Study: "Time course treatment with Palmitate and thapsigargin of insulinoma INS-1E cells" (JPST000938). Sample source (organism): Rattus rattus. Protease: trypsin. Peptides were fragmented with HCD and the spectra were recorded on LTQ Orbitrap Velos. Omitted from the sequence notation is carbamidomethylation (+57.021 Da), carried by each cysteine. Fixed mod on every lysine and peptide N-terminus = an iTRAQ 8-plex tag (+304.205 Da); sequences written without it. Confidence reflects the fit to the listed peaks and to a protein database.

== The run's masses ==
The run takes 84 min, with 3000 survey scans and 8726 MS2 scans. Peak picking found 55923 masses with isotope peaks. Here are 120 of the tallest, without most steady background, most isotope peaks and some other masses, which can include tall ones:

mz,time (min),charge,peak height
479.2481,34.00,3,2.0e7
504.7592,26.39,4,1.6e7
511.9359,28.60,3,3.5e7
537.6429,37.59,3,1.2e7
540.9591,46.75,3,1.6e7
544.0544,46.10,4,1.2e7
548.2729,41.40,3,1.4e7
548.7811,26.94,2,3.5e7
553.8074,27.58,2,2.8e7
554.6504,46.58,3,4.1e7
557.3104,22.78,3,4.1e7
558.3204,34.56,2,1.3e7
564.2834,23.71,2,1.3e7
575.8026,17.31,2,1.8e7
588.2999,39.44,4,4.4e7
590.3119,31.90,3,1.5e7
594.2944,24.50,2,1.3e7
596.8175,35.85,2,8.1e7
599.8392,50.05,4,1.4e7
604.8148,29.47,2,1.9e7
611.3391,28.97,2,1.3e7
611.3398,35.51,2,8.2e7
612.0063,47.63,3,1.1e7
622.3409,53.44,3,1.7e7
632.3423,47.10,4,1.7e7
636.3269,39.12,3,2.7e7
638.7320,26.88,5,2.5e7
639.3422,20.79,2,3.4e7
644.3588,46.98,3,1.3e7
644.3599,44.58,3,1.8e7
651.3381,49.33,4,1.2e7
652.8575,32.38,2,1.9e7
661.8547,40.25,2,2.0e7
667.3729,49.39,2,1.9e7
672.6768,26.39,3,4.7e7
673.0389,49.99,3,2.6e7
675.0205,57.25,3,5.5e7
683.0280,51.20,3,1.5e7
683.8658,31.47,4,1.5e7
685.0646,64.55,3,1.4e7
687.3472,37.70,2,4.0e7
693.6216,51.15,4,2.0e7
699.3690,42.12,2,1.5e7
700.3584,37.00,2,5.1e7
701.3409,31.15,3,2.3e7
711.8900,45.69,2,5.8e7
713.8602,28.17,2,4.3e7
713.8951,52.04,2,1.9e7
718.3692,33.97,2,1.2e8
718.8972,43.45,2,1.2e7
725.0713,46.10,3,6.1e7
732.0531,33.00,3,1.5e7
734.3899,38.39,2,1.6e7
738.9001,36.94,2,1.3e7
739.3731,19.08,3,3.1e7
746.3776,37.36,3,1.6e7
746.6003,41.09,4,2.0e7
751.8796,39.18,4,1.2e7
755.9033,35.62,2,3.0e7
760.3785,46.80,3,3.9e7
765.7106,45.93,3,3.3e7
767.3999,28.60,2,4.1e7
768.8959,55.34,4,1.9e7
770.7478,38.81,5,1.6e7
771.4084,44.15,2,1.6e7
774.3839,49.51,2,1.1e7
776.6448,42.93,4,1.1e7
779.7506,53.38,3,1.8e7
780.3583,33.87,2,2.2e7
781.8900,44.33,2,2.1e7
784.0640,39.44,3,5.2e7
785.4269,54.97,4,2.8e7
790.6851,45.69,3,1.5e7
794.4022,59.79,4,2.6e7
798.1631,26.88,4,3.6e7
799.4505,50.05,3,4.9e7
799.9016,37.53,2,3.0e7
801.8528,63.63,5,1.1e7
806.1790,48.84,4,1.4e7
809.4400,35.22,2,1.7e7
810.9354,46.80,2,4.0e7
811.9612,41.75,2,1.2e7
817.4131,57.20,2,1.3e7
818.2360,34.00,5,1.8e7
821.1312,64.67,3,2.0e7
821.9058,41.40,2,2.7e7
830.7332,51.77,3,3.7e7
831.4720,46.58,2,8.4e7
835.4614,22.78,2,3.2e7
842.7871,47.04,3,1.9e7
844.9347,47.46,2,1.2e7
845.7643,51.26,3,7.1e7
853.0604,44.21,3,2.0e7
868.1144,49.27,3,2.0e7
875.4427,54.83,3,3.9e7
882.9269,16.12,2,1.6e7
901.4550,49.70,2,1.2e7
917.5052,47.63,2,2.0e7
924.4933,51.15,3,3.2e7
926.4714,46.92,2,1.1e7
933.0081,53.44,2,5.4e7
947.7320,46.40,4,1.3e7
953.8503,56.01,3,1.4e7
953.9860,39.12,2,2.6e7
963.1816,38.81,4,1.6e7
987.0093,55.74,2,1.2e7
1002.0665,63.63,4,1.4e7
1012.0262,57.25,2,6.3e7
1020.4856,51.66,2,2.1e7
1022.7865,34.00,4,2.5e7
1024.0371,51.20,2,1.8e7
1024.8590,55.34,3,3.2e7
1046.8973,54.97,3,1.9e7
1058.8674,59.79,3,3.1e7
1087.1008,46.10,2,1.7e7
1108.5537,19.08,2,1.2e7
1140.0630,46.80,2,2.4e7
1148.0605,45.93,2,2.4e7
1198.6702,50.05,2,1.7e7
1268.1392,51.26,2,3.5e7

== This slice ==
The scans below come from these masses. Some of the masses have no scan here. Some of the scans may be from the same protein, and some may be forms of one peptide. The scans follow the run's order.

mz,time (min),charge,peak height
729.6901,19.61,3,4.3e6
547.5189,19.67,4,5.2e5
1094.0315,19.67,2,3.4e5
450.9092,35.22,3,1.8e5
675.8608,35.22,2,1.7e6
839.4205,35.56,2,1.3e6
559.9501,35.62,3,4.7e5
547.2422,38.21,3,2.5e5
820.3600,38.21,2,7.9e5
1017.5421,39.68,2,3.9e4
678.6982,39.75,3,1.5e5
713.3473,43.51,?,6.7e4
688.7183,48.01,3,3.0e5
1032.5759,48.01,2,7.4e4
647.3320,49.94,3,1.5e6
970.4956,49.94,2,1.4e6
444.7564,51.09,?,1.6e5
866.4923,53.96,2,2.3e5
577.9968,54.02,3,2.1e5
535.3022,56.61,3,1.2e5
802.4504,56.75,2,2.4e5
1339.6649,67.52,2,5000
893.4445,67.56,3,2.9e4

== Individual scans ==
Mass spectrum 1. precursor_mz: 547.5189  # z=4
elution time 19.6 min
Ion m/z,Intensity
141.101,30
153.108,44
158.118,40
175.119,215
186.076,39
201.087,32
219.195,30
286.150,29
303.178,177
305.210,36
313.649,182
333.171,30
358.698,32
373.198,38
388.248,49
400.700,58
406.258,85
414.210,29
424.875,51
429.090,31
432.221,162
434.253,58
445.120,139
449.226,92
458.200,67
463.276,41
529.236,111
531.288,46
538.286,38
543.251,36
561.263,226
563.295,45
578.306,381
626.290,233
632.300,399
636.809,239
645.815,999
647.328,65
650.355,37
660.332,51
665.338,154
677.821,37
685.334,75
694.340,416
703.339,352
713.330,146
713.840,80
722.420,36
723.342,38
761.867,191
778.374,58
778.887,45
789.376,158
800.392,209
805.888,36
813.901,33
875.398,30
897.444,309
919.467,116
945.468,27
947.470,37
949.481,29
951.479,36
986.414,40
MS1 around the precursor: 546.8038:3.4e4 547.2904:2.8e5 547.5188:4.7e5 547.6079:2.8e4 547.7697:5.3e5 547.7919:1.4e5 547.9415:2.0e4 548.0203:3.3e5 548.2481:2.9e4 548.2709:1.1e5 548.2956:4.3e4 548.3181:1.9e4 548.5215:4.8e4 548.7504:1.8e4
Hits:
1) TGDSPAGREDPPAAEEQR, 0.99
From: Proline rich transmembrane protein 1B (Prrt1b, M0RCN8, Rattus norvegicus)
Assigned peaks: 175.119 -> y1 | 303.178 -> y2 | 432.221 -> y3 | 561.263 -> y4 | 632.300 -> y5 | 703.339 -> y6 | 800.392 -> y7 | 400.700 -> y7++ | 897.444 -> y8 | 449.226 -> y8++ | 677.821 -> y12++ | 713.330 -> y13++ | 761.867 -> y14++ | 406.258 -> b1 | 463.276 -> b2 | 578.306 -> b3 | 665.338 -> b4 | 645.815 -> b10++ | 694.340 -> b11++ | 813.901 -> b14++ | 286.150 -> y2-NH3 | 414.210 -> y3-H2O | 543.251 -> y4-H2O | 685.334 -> y6-H2O | 647.328 -> b4-H2O | 636.809 -> b10-H2O++ | 201.087 -> int. AE | 458.200 -> int. GRED | 626.290 -> int. PAGRED | 305.210 -> cleaved tag | 713.840 -> y13++ isotope

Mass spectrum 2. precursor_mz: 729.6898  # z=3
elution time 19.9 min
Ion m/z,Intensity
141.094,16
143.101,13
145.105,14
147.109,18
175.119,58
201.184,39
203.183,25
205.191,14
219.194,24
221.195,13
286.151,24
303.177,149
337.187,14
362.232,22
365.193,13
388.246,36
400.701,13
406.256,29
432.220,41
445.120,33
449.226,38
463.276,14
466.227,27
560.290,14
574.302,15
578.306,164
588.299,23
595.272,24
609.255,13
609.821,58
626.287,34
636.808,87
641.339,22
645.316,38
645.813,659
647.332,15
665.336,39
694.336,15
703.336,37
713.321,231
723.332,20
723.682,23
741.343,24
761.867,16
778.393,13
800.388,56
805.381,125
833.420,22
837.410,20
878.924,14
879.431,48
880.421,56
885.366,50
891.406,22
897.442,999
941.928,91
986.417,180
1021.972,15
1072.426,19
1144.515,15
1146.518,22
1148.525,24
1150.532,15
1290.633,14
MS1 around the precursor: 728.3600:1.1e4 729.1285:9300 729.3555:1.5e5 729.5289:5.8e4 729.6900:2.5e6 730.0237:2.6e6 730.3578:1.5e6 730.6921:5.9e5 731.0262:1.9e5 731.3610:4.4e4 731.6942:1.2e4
The same neutral mass as scan 1, in a different charge state and at about the same time. The peaks in common include scan 1's y2, y3, y6, y7, y7++, y8, y8++ and y14++.
Hits:
1) TGDSPAGREDPPAAEEQR, 0.99
From: Proline rich transmembrane protein 1B (Prrt1b, M0RCN8, Rattus norvegicus)
Assigned peaks: 175.119 -> y1 | 303.177 -> y2 | 432.220 -> y3 | 703.336 -> y6 | 800.388 -> y7 | 400.701 -> y7++ | 897.442 -> y8 | 449.226 -> y8++ | 761.867 -> y14++ | 805.381 -> y15++ | 891.406 -> y17++ | 406.256 -> b1 | 463.276 -> b2 | 578.306 -> b3 | 665.336 -> b4 | 833.420 -> b6 | 588.299 -> b9++ | 1290.633 -> b10 | 645.813 -> b10++ | 694.336 -> b11++ | 778.393 -> b13++ | 286.151 -> y2-NH3 | 879.431 -> y8-H2O | 880.421 -> y8-NH3 | 560.290 -> b3-H2O | 647.332 -> b4-H2O | 636.808 -> b10-H2O++ | 723.682 -> p-H2O+++ | 337.187 -> int. PPAA | 466.227 -> int. PPAAE | 595.272 -> int. PPAAEE | 626.287 -> int. PAGRED

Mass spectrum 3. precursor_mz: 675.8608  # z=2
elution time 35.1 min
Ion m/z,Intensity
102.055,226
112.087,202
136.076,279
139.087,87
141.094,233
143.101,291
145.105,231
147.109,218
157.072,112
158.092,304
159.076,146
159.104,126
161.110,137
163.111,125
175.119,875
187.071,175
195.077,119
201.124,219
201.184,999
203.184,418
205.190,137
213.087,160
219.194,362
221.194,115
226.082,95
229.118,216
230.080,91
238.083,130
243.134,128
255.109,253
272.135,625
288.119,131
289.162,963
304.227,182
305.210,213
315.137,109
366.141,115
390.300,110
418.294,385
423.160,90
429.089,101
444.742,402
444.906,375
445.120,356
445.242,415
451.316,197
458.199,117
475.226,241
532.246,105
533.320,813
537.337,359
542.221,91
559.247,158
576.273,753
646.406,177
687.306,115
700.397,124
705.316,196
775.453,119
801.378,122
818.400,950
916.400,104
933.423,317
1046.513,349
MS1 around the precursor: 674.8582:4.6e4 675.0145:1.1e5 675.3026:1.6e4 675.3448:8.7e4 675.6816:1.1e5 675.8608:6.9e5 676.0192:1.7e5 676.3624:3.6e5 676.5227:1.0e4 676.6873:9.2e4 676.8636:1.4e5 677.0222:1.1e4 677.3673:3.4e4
Hits:
1) IDLETGENR, 0.99
From: Prolow-density lipoprotein receptor-related protein 1 (Lrp1, G3V928, Rattus norvegicus)
Assigned peaks: 175.119 -> y1 | 289.162 -> y2 | 475.226 -> y4 | 576.273 -> y5 | 705.316 -> y6 | 818.400 -> y7 | 933.423 -> y8 | 418.294 -> b1 | 533.320 -> b2 | 646.406 -> b3 | 775.453 -> b4 | 158.092 -> y1-NH3 | 272.135 -> y2-NH3 | 458.199 -> y4-NH3 | 559.247 -> y5-NH3 | 687.306 -> y6-H2O | 801.378 -> y7-NH3 | 916.400 -> y8-NH3 | 390.300 -> a1 | 159.076 -> int. TG | 187.071 -> int. GE | 201.124 -> int. DL-CO | 229.118 -> int. DL | 243.134 -> int. LE | 288.119 -> int. ETG | 102.055 -> imm E | 112.087 -> imm R-NH3 | 305.210 -> cleaved tag

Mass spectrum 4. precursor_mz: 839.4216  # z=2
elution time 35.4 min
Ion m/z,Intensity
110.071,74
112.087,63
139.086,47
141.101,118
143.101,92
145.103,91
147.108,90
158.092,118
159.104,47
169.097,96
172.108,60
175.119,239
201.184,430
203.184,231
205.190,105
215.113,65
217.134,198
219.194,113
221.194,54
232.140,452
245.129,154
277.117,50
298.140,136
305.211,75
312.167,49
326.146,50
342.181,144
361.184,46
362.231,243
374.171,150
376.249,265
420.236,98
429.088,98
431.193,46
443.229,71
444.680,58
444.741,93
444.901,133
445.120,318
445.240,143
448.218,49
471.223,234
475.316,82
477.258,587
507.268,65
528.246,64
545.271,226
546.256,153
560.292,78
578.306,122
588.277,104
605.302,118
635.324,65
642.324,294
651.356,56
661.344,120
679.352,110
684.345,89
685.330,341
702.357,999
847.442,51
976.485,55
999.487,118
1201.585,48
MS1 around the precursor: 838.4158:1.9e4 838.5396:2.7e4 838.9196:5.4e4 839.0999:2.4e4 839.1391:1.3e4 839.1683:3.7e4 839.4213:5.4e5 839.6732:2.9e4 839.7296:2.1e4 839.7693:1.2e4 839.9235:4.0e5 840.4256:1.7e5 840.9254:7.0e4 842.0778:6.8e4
Hits:
1) GDTTPAEPPFEGR, 0.99
From: Basal cell adhesion molecule (Bcam, Q9ESS6, Rattus norvegicus)
Assigned peaks: 175.119 -> y1 | 232.140 -> y2 | 361.184 -> y3 | 605.302 -> y5 | 702.357 -> y6 | 999.487 -> y9 | 1201.585 -> y11 | 362.231 -> b1 | 477.258 -> b2 | 578.306 -> b3 | 679.352 -> b4 | 847.442 -> b6 | 976.485 -> b7 | 158.092 -> y1-NH3 | 215.113 -> y2-NH3 | 588.277 -> y5-NH3 | 684.345 -> y6-H2O | 685.330 -> y6-NH3 | 560.292 -> b3-H2O | 661.344 -> b4-H2O | 651.356 -> a4 | 141.101 -> int. PA-CO | 169.097 -> int. PA | 217.134 -> int. PF-CO | 245.129 -> int. PF | 277.117 -> int. FE | 298.140 -> int. PAE | 342.181 -> int. PPF | 374.171 -> int. PFE | 431.193 -> int. PFEG | 471.223 -> int. EPPF | 528.246 -> int. PPFEG | 112.087 -> imm R-NH3 | 305.211 -> cleaved tag

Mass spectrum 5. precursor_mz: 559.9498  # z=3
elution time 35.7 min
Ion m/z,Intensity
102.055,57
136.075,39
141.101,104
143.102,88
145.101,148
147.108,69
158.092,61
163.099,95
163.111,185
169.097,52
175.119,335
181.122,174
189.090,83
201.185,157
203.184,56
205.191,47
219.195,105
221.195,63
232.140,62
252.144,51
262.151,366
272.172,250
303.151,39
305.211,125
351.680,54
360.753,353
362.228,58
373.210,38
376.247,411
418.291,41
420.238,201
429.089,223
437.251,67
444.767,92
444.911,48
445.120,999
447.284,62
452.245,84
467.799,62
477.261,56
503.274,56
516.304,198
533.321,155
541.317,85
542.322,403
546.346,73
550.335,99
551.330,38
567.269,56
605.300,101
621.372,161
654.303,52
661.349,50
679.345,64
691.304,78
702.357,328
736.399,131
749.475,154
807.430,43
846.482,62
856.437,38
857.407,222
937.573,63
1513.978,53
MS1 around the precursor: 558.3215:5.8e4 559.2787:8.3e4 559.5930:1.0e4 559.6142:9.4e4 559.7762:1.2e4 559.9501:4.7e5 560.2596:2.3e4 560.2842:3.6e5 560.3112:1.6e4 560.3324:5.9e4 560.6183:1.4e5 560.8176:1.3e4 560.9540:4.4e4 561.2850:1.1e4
Same neutral mass as scan 4, in a different charge state and at about the same time. Recurring here: scan 4's b1, b2, b4, y1, y2, y5 and y6.
Hits:
1) GDTTPAEPPFEGR, 0.99
From: Basal cell adhesion molecule (Bcam, Q9ESS6, Rattus norvegicus)
Assigned peaks: 175.119 -> y1 | 232.140 -> y2 | 605.300 -> y5 | 303.151 -> y5++ | 702.357 -> y6 | 351.680 -> y6++ | 362.228 -> b1 | 477.261 -> b2 | 679.345 -> b4 | 158.092 -> y1-NH3 | 661.349 -> b4-H2O | 102.055 -> imm E | 305.211 -> cleaved tag

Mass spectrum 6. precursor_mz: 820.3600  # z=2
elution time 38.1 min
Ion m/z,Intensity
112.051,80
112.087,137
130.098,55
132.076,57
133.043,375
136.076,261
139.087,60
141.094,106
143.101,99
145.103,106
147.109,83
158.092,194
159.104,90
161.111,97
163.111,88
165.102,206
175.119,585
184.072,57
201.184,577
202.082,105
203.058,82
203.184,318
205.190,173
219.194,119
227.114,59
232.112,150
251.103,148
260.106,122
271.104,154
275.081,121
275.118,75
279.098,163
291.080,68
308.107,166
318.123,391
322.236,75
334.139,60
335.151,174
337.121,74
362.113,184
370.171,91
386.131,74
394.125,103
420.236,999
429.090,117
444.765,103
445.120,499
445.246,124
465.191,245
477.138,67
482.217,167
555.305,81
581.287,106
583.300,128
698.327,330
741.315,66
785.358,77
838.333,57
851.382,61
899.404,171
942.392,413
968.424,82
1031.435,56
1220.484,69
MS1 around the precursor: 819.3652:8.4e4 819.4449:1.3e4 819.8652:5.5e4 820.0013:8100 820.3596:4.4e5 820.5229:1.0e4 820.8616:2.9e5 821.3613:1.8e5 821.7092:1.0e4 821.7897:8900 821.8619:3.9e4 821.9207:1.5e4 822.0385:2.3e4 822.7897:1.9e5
Hits:
1) DYDSNCVFCR, 0.99
From: Adenosine 5'-monophosphoramidase HINT3 (Hint3, Q8K3P7, Rattus norvegicus)
Assigned peaks: 175.119 -> y1 | 335.151 -> y2 | 482.217 -> y3 | 581.287 -> y4 | 741.315 -> y5 | 942.392 -> y7 | 1220.484 -> y9 | 420.236 -> b1 | 583.300 -> b2 | 698.327 -> b3 | 785.358 -> b4 | 899.404 -> b5 | 158.092 -> y1-NH3 | 318.123 -> y2-NH3 | 465.191 -> y3-NH3 | 838.333 -> y6-NH3 | 555.305 -> a2 | 184.072 -> int. SN-H2O | 202.082 -> int. SN | 232.112 -> int. CV-CO | 251.103 -> int. YD-CO | 260.106 -> int. CV | 275.081 -> int. NC | 279.098 -> int. YD | 308.107 -> int. FC | 362.113 -> int. SNC | 477.138 -> int. DSNC | 112.087 -> imm R-NH3 | 133.043 -> imm C(cam) | 136.076 -> imm Y

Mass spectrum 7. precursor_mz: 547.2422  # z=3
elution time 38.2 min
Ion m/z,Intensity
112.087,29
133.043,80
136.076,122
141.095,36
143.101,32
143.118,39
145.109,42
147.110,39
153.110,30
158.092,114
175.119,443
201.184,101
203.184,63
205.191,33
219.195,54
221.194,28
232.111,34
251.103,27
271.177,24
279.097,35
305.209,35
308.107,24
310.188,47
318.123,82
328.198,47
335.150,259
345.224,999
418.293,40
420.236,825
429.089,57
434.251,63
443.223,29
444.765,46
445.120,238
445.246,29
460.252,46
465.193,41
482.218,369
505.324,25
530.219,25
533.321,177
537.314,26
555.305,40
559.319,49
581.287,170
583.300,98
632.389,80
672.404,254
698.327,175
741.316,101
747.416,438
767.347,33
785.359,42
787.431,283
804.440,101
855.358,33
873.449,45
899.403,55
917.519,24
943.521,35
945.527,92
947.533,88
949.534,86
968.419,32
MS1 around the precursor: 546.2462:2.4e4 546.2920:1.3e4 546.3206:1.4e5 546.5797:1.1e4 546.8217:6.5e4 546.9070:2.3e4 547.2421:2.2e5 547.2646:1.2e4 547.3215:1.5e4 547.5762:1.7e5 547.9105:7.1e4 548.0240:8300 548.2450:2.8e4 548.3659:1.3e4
The same neutral mass as scan 6, at another charge and at about the same time. Recurring here: that scan's b3, b4, b5, y1, y2, y3, y4 and y5.
Hits:
1) DYDSNCVFCR, 0.99
From: Adenosine 5'-monophosphoramidase HINT3 (Hint3, Q8K3P7, Rattus norvegicus)
Assigned peaks: 175.119 -> y1 | 335.150 -> y2 | 482.218 -> y3 | 581.287 -> y4 | 741.316 -> y5 | 855.358 -> y6 | 420.236 -> b1 | 583.300 -> b2 | 698.327 -> b3 | 785.359 -> b4 | 899.403 -> b5 | 158.092 -> y1-NH3 | 318.123 -> y2-NH3 | 465.193 -> y3-NH3 | 767.347 -> b4-H2O | 555.305 -> a2 | 251.103 -> int. YD-CO | 279.097 -> int. YD | 308.107 -> int. FC | 112.087 -> imm R-NH3 | 133.043 -> imm C(cam) | 136.076 -> imm Y | 305.209 -> cleaved tag

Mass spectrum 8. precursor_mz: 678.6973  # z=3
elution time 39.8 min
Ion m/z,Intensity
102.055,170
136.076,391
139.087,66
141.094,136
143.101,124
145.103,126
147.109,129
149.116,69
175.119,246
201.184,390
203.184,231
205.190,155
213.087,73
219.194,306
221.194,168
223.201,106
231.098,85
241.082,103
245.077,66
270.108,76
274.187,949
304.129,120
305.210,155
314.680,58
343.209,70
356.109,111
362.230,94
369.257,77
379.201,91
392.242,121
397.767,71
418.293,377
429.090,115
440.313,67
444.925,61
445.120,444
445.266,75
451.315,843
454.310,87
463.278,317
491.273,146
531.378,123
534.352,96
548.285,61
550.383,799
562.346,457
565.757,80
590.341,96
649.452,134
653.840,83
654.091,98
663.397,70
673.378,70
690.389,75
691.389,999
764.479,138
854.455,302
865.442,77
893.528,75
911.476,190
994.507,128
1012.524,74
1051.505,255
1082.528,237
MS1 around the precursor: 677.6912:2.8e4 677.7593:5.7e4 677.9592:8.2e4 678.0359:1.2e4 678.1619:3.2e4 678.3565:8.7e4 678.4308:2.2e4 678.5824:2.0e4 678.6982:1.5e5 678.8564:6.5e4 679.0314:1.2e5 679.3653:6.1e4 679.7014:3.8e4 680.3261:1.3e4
Hits:
1) SAVEYGTEEDVVK, 0.99
From: Neurobeachin (Nbea, A0A8I6AP41, Rattus norvegicus)
Assigned peaks: 451.315 -> y1 | 550.383 -> y2 | 649.452 -> y3 | 764.479 -> y4 | 893.528 -> y5 | 548.285 -> y12+++ | 392.242 -> b1 | 463.278 -> b2 | 562.346 -> b3 | 691.389 -> b4 | 854.455 -> b5 | 911.476 -> b6 | 1012.524 -> b7 | 445.266 -> b2-H2O | 673.378 -> b4-H2O | 994.507 -> b7-H2O | 534.352 -> a3 | 663.397 -> a4 | 213.087 -> int. TE-H2O | 231.098 -> int. TE | 245.077 -> int. ED | 102.055 -> imm E | 136.076 -> imm Y | 305.210 -> cleaved tag

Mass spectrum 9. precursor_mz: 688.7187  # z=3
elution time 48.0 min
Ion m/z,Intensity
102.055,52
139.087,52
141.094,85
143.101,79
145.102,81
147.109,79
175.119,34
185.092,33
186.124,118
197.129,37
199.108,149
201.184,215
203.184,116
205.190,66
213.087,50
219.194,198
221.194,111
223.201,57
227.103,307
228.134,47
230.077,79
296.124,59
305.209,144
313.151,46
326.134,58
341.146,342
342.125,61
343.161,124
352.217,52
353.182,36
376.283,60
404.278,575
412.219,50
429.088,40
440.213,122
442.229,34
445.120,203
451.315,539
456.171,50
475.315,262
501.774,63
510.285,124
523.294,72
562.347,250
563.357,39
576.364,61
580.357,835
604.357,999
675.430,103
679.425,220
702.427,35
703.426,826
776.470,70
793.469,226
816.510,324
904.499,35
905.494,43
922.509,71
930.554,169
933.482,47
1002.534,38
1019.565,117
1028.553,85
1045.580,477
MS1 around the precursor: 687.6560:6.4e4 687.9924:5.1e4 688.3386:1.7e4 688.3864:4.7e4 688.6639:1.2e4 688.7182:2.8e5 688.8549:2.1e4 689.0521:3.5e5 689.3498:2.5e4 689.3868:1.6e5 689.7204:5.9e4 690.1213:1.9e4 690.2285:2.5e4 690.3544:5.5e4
Hits:
1) VAEVLNDPENVEK, 0.99
From: Kinesin light chain 1 (Klc1, P37285, Rattus norvegicus)
Assigned peaks: 451.315 -> y1 | 580.357 -> y2 | 679.425 -> y3 | 793.469 -> y4 | 922.509 -> y5 | 1019.565 -> y6 | 510.285 -> y6++ | 404.278 -> b1 | 475.315 -> b2 | 604.357 -> b3 | 703.426 -> b4 | 816.510 -> b5 | 930.554 -> b6 | 1045.580 -> b7 | 562.347 -> y2-H2O | 904.499 -> y5-H2O | 1002.534 -> y6-NH3 | 501.774 -> y6-NH3++ | 1028.553 -> b7-NH3 | 376.283 -> a1 | 576.364 -> a3 | 675.430 -> a4 | 185.092 -> int. DP-CO | 199.108 -> int. PE-CO | 213.087 -> int. DP | 227.103 -> int. PE | 228.134 -> int. LN | 230.077 -> int. ND | 341.146 -> int. PEN | 342.125 -> int. DPE | 343.161 -> int. LND | 440.213 -> int. LNDP | 442.229 -> int. VLND | 456.171 -> int. NDPE | 102.055 -> imm E | 305.209 -> cleaved tag | 563.357 -> y2-H2O isotope

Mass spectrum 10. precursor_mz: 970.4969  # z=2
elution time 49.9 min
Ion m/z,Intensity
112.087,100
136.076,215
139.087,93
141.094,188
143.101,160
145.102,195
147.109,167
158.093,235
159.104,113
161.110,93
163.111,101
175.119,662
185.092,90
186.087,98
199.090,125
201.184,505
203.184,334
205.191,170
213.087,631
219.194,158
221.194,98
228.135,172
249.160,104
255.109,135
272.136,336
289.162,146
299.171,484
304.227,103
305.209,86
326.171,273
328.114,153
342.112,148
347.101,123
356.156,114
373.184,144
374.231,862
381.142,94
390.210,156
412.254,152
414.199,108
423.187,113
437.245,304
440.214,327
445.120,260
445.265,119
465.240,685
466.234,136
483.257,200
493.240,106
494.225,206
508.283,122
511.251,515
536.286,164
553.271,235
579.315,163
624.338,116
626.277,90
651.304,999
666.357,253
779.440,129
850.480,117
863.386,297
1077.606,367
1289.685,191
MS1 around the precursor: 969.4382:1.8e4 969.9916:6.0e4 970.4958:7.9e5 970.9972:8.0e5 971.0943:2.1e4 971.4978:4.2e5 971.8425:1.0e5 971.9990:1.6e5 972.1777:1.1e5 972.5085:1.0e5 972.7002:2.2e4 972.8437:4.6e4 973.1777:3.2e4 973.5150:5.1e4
Hits:
1) CADPDLNAILYTNR, 0.99
From: Tetratricopeptide repeat domain 4 (Ttc4, A0ABK0LB98, Rattus norvegicus)
Assigned peaks: 175.119 -> y1 | 289.162 -> y2 | 390.210 -> y3 | 553.271 -> y4 | 666.357 -> y5 | 779.440 -> y6 | 850.480 -> y7 | 1077.606 -> y9 | 1289.685 -> y11 | 465.240 -> b1 | 536.286 -> b2 | 651.304 -> b3 | 863.386 -> b5 | 158.093 -> y1-NH3 | 272.136 -> y2-NH3 | 373.184 -> y3-NH3 | 437.245 -> a1 | 508.283 -> a2 | 299.171 -> int. LNA | 326.171 -> int. PDL | 328.114 -> int. DPD | 412.254 -> int. LNAI | 414.199 -> int. DLNA | 440.214 -> int. PDLN | 511.251 -> int. PDLNA | 624.338 -> int. PDLNAI | 112.087 -> imm R-NH3 | 136.076 -> imm Y | 305.209 -> cleaved tag

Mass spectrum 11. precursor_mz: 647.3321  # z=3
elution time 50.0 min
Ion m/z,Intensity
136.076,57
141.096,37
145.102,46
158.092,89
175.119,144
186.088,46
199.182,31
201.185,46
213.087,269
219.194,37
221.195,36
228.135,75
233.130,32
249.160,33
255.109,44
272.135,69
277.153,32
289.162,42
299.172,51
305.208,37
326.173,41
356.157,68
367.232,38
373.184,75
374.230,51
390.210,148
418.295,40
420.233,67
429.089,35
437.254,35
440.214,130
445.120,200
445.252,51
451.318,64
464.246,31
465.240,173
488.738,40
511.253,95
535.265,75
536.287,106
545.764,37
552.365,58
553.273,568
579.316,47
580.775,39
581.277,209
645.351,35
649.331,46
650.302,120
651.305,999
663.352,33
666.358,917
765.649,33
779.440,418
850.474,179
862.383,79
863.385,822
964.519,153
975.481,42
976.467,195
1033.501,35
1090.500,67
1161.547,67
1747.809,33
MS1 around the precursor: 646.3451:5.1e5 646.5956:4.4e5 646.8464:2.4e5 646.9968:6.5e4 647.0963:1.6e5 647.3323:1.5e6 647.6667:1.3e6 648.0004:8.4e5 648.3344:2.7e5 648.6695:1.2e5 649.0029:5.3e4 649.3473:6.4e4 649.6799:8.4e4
The same neutral mass as scan 10, in a different charge state and at about the same time. Recurring here: scan 10's b5, y1, y2, y3, y4, y5, y6 and y7.
Hits:
1) CADPDLNAILYTNR, 0.99
From: Tetratricopeptide repeat domain 4 (Ttc4, A0ABK0LB98, Rattus norvegicus)
Assigned peaks: 175.119 -> y1 | 289.162 -> y2 | 390.210 -> y3 | 553.273 -> y4 | 666.358 -> y5 | 779.440 -> y6 | 850.474 -> y7 | 964.519 -> y8 | 645.351 -> y11++ | 465.240 -> b1 | 536.287 -> b2 | 651.305 -> b3 | 863.385 -> b5 | 976.467 -> b6 | 1090.500 -> b7 | 1161.547 -> b8 | 158.092 -> y1-NH3 | 272.135 -> y2-NH3 | 373.184 -> y3-NH3 | 535.265 -> y4-H2O | 649.331 -> y5-NH3 | 437.254 -> a1 | 186.088 -> int. NA | 213.087 -> int. DP | 228.135 -> int. LN | 249.160 -> int. LY-CO | 277.153 -> int. LY | 299.172 -> int. LNA | 326.173 -> int. PDL | 440.214 -> int. PDLN | 511.253 -> int. PDLNA | 136.076 -> imm Y | 305.208 -> cleaved tag

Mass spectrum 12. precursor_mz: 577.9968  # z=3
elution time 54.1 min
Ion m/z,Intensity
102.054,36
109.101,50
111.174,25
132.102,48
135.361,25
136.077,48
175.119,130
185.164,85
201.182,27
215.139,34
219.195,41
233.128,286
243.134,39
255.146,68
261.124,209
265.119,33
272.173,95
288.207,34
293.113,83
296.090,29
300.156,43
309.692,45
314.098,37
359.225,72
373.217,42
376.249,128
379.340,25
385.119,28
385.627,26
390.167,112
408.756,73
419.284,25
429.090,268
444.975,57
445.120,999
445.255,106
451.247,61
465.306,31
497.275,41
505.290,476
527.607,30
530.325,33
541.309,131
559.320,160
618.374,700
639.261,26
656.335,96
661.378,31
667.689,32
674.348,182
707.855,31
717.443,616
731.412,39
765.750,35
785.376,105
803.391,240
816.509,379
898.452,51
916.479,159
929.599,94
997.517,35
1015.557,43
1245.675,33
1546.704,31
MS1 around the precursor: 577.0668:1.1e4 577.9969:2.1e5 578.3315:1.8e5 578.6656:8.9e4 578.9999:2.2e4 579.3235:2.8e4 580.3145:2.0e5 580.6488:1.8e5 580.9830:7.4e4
Hits:
1) AELVVIEDSVTPR, 0.99
From: Paralemmin-1 (Palm, Q920Q0, Rattus norvegicus)
Assigned peaks: 175.119 -> y1 | 272.173 -> y2 | 373.217 -> y3 | 559.320 -> y5 | 674.348 -> y6 | 803.391 -> y7 | 916.479 -> y8 | 1015.557 -> y9 | 376.249 -> b1 | 505.290 -> b2 | 618.374 -> b3 | 717.443 -> b4 | 816.509 -> b5 | 929.599 -> b6 | 255.146 -> y2-NH3 | 541.309 -> y5-H2O | 656.335 -> y6-H2O | 785.376 -> y7-H2O | 898.452 -> y8-H2O | 997.517 -> y9-H2O | 215.139 -> int. EL-CO | 243.134 -> int. EL | 102.054 -> imm E

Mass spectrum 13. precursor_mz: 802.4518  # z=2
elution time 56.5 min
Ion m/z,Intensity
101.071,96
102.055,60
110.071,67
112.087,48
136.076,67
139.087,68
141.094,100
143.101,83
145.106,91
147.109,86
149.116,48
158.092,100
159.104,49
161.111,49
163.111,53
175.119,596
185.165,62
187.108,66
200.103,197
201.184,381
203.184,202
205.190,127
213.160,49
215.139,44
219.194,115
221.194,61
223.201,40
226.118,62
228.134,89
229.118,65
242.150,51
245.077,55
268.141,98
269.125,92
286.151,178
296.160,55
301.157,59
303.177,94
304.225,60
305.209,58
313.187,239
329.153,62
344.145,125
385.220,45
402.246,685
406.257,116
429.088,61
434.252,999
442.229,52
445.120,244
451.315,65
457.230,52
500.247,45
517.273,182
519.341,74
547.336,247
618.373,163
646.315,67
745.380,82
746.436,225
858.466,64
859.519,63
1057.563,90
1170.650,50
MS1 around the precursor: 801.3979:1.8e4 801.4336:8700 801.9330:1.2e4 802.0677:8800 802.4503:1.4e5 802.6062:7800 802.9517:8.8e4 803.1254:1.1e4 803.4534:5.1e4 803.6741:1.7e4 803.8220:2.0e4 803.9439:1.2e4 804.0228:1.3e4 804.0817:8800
Hits:
1) EIAQLVEDVQR, 0.99
From: Homeobox protein cut-like 1 (Cux1, P53565, Rattus norvegicus)
Assigned peaks: 175.119 -> y1 | 303.177 -> y2 | 402.246 -> y3 | 517.273 -> y4 | 646.315 -> y5 | 745.380 -> y6 | 858.466 -> y7 | 1057.563 -> y9 | 1170.650 -> y10 | 434.252 -> b1 | 547.336 -> b2 | 618.373 -> b3 | 746.436 -> b4 | 859.519 -> b5 | 158.092 -> y1-NH3 | 286.151 -> y2-NH3 | 385.220 -> y3-NH3 | 500.247 -> y4-NH3 | 406.257 -> a1 | 519.341 -> a2 | 185.165 -> int. LV-CO | 200.103 -> int. AQ | 213.160 -> int. LV | 228.134 -> int. VQ | 229.118 -> int. VE | 242.150 -> int. QL | 245.077 -> int. ED | 313.187 -> int. IAQ | 344.145 -> int. VED | 457.230 -> int. LVED | 101.071 -> imm Q | 102.055 -> imm E | 112.087 -> imm R-NH3 | 305.209 -> cleaved tag

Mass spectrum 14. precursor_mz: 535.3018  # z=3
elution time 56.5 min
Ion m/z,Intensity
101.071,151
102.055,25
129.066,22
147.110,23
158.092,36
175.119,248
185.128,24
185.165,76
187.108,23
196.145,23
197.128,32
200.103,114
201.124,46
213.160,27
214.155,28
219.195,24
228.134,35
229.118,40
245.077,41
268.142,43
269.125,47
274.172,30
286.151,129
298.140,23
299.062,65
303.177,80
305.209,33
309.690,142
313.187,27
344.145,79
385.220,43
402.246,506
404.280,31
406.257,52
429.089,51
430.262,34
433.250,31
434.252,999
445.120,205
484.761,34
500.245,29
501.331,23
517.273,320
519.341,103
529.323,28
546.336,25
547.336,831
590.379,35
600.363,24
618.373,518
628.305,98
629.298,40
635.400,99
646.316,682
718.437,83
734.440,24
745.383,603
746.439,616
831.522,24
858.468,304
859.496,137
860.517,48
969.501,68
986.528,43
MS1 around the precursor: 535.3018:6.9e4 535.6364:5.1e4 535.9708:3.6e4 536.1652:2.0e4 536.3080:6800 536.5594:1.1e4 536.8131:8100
Same neutral mass as scan 13, at another charge and at about the same time. Shared peaks include scan 13's b4, y1, y2, y3, y4, y5, y6 and y7.
Hits:
1) EIAQLVEDVQR, 0.99
From: Homeobox protein cut-like 1 (Cux1, P53565, Rattus norvegicus)
Assigned peaks: 175.119 -> y1 | 303.177 -> y2 | 402.246 -> y3 | 517.273 -> y4 | 646.316 -> y5 | 745.383 -> y6 | 858.468 -> y7 | 986.528 -> y8 | 434.252 -> b1 | 547.336 -> b2 | 618.373 -> b3 | 746.439 -> b4 | 158.092 -> y1-NH3 | 286.151 -> y2-NH3 | 385.220 -> y3-NH3 | 500.245 -> y4-NH3 | 628.305 -> y5-H2O | 969.501 -> y8-NH3 | 484.761 -> y8-H2O++ | 600.363 -> b3-H2O | 406.257 -> a1 | 519.341 -> a2 | 590.379 -> a3 | 718.437 -> a4 | 185.128 -> int. IA | 185.165 -> int. LV-CO | 200.103 -> int. AQ | 201.124 -> int. VE-CO | 213.160 -> int. LV | 228.134 -> int. VQ | 229.118 -> int. VE | 245.077 -> int. ED | 313.187 -> int. IAQ | 344.145 -> int. VED | 101.071 -> imm Q | 102.055 -> imm E | 305.209 -> cleaved tag | 629.298 -> y5-H2O isotope

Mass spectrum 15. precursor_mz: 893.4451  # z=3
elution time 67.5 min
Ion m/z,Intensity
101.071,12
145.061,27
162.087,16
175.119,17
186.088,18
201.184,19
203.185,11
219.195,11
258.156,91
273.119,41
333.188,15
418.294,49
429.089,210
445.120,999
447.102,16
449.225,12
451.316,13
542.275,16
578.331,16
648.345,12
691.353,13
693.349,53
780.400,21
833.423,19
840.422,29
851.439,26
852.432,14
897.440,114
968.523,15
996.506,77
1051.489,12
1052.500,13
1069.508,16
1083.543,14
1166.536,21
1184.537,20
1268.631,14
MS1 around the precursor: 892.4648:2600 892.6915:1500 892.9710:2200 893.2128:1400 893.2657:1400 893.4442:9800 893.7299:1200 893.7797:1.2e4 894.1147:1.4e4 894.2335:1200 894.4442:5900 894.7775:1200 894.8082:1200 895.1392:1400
Hits:
1) LCDFGVSGQLIDSMANSFVGTR, 0.99
From: Dual specificity mitogen-activated protein kinase kinase 1 (Map2k1, Q01986, Rattus norvegicus) (or a close relative)
Assigned peaks: 175.119 -> y1 | 333.188 -> y3 | 780.400 -> y7 | 851.439 -> y8 | 1069.508 -> y10 | 1184.537 -> y11 | 418.294 -> b1 | 578.331 -> b2 | 693.349 -> b3 | 840.422 -> b4 | 897.440 -> b5 | 996.506 -> b6 | 1083.543 -> b7 | 1268.631 -> b9 | 258.156 -> y2-H2O | 648.345 -> y6-H2O | 833.423 -> y8-H2O | 1051.489 -> y10-H2O | 1166.536 -> y11-H2O | 968.523 -> a6 | 273.119 -> int. SGQ | 101.071 -> imm Q | 852.432 -> y8 isotope | 1052.500 -> y10-H2O isotope

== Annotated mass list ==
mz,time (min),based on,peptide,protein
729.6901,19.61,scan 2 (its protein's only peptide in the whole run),TGDSPAGREDPPAAEEQR,Prrt1b (rests on one peptide)
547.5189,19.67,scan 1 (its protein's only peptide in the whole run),TGDSPAGREDPPAAEEQR,Prrt1b (rests on one peptide)
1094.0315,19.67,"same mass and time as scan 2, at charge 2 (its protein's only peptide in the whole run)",TGDSPAGREDPPAAEEQR,Prrt1b (rests on one peptide)
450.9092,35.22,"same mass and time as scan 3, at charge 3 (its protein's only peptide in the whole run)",IDLETGENR,Lrp1 (rests on one peptide)
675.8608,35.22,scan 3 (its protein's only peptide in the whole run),IDLETGENR,Lrp1 (rests on one peptide)
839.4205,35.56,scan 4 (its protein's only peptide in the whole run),GDTTPAEPPFEGR,Bcam (rests on one peptide)
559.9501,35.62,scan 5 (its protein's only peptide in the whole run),GDTTPAEPPFEGR,Bcam (rests on one peptide)
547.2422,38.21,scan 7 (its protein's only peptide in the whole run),DYDSNCVFCR,Hint3 (rests on one peptide)
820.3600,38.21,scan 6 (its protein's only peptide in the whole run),DYDSNCVFCR,Hint3 (rests on one peptide)
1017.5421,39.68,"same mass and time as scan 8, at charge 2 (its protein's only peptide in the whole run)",SAVEYGTEEDVVK,Nbea (rests on one peptide)
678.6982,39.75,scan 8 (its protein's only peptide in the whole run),SAVEYGTEEDVVK,Nbea (rests on one peptide)
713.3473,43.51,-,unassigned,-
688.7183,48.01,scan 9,VAEVLNDPENVEK,Klc1
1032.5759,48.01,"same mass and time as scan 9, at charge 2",VAEVLNDPENVEK,Klc1
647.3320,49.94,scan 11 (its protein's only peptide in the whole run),CADPDLNAILYTNR,Ttc4 (rests on one peptide)
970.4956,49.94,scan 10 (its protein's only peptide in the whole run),CADPDLNAILYTNR,Ttc4 (rests on one peptide)
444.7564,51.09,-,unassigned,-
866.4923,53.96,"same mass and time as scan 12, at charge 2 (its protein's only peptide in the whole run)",AELVVIEDSVTPR,Palm (rests on one peptide)
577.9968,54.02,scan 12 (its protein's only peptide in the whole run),AELVVIEDSVTPR,Palm (rests on one peptide)
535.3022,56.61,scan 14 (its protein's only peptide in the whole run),EIAQLVEDVQR,Cux1 (rests on one peptide)
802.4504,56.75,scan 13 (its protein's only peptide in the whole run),EIAQLVEDVQR,Cux1 (rests on one peptide)
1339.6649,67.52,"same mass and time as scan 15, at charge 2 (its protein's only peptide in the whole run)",LCDFGVSGQLIDSMANSFVGTR,Map2k1 (or a close relative) (rests on one peptide)
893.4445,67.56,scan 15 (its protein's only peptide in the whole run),LCDFGVSGQLIDSMANSFVGTR,Map2k1 (or a close relative) (rests on one peptide)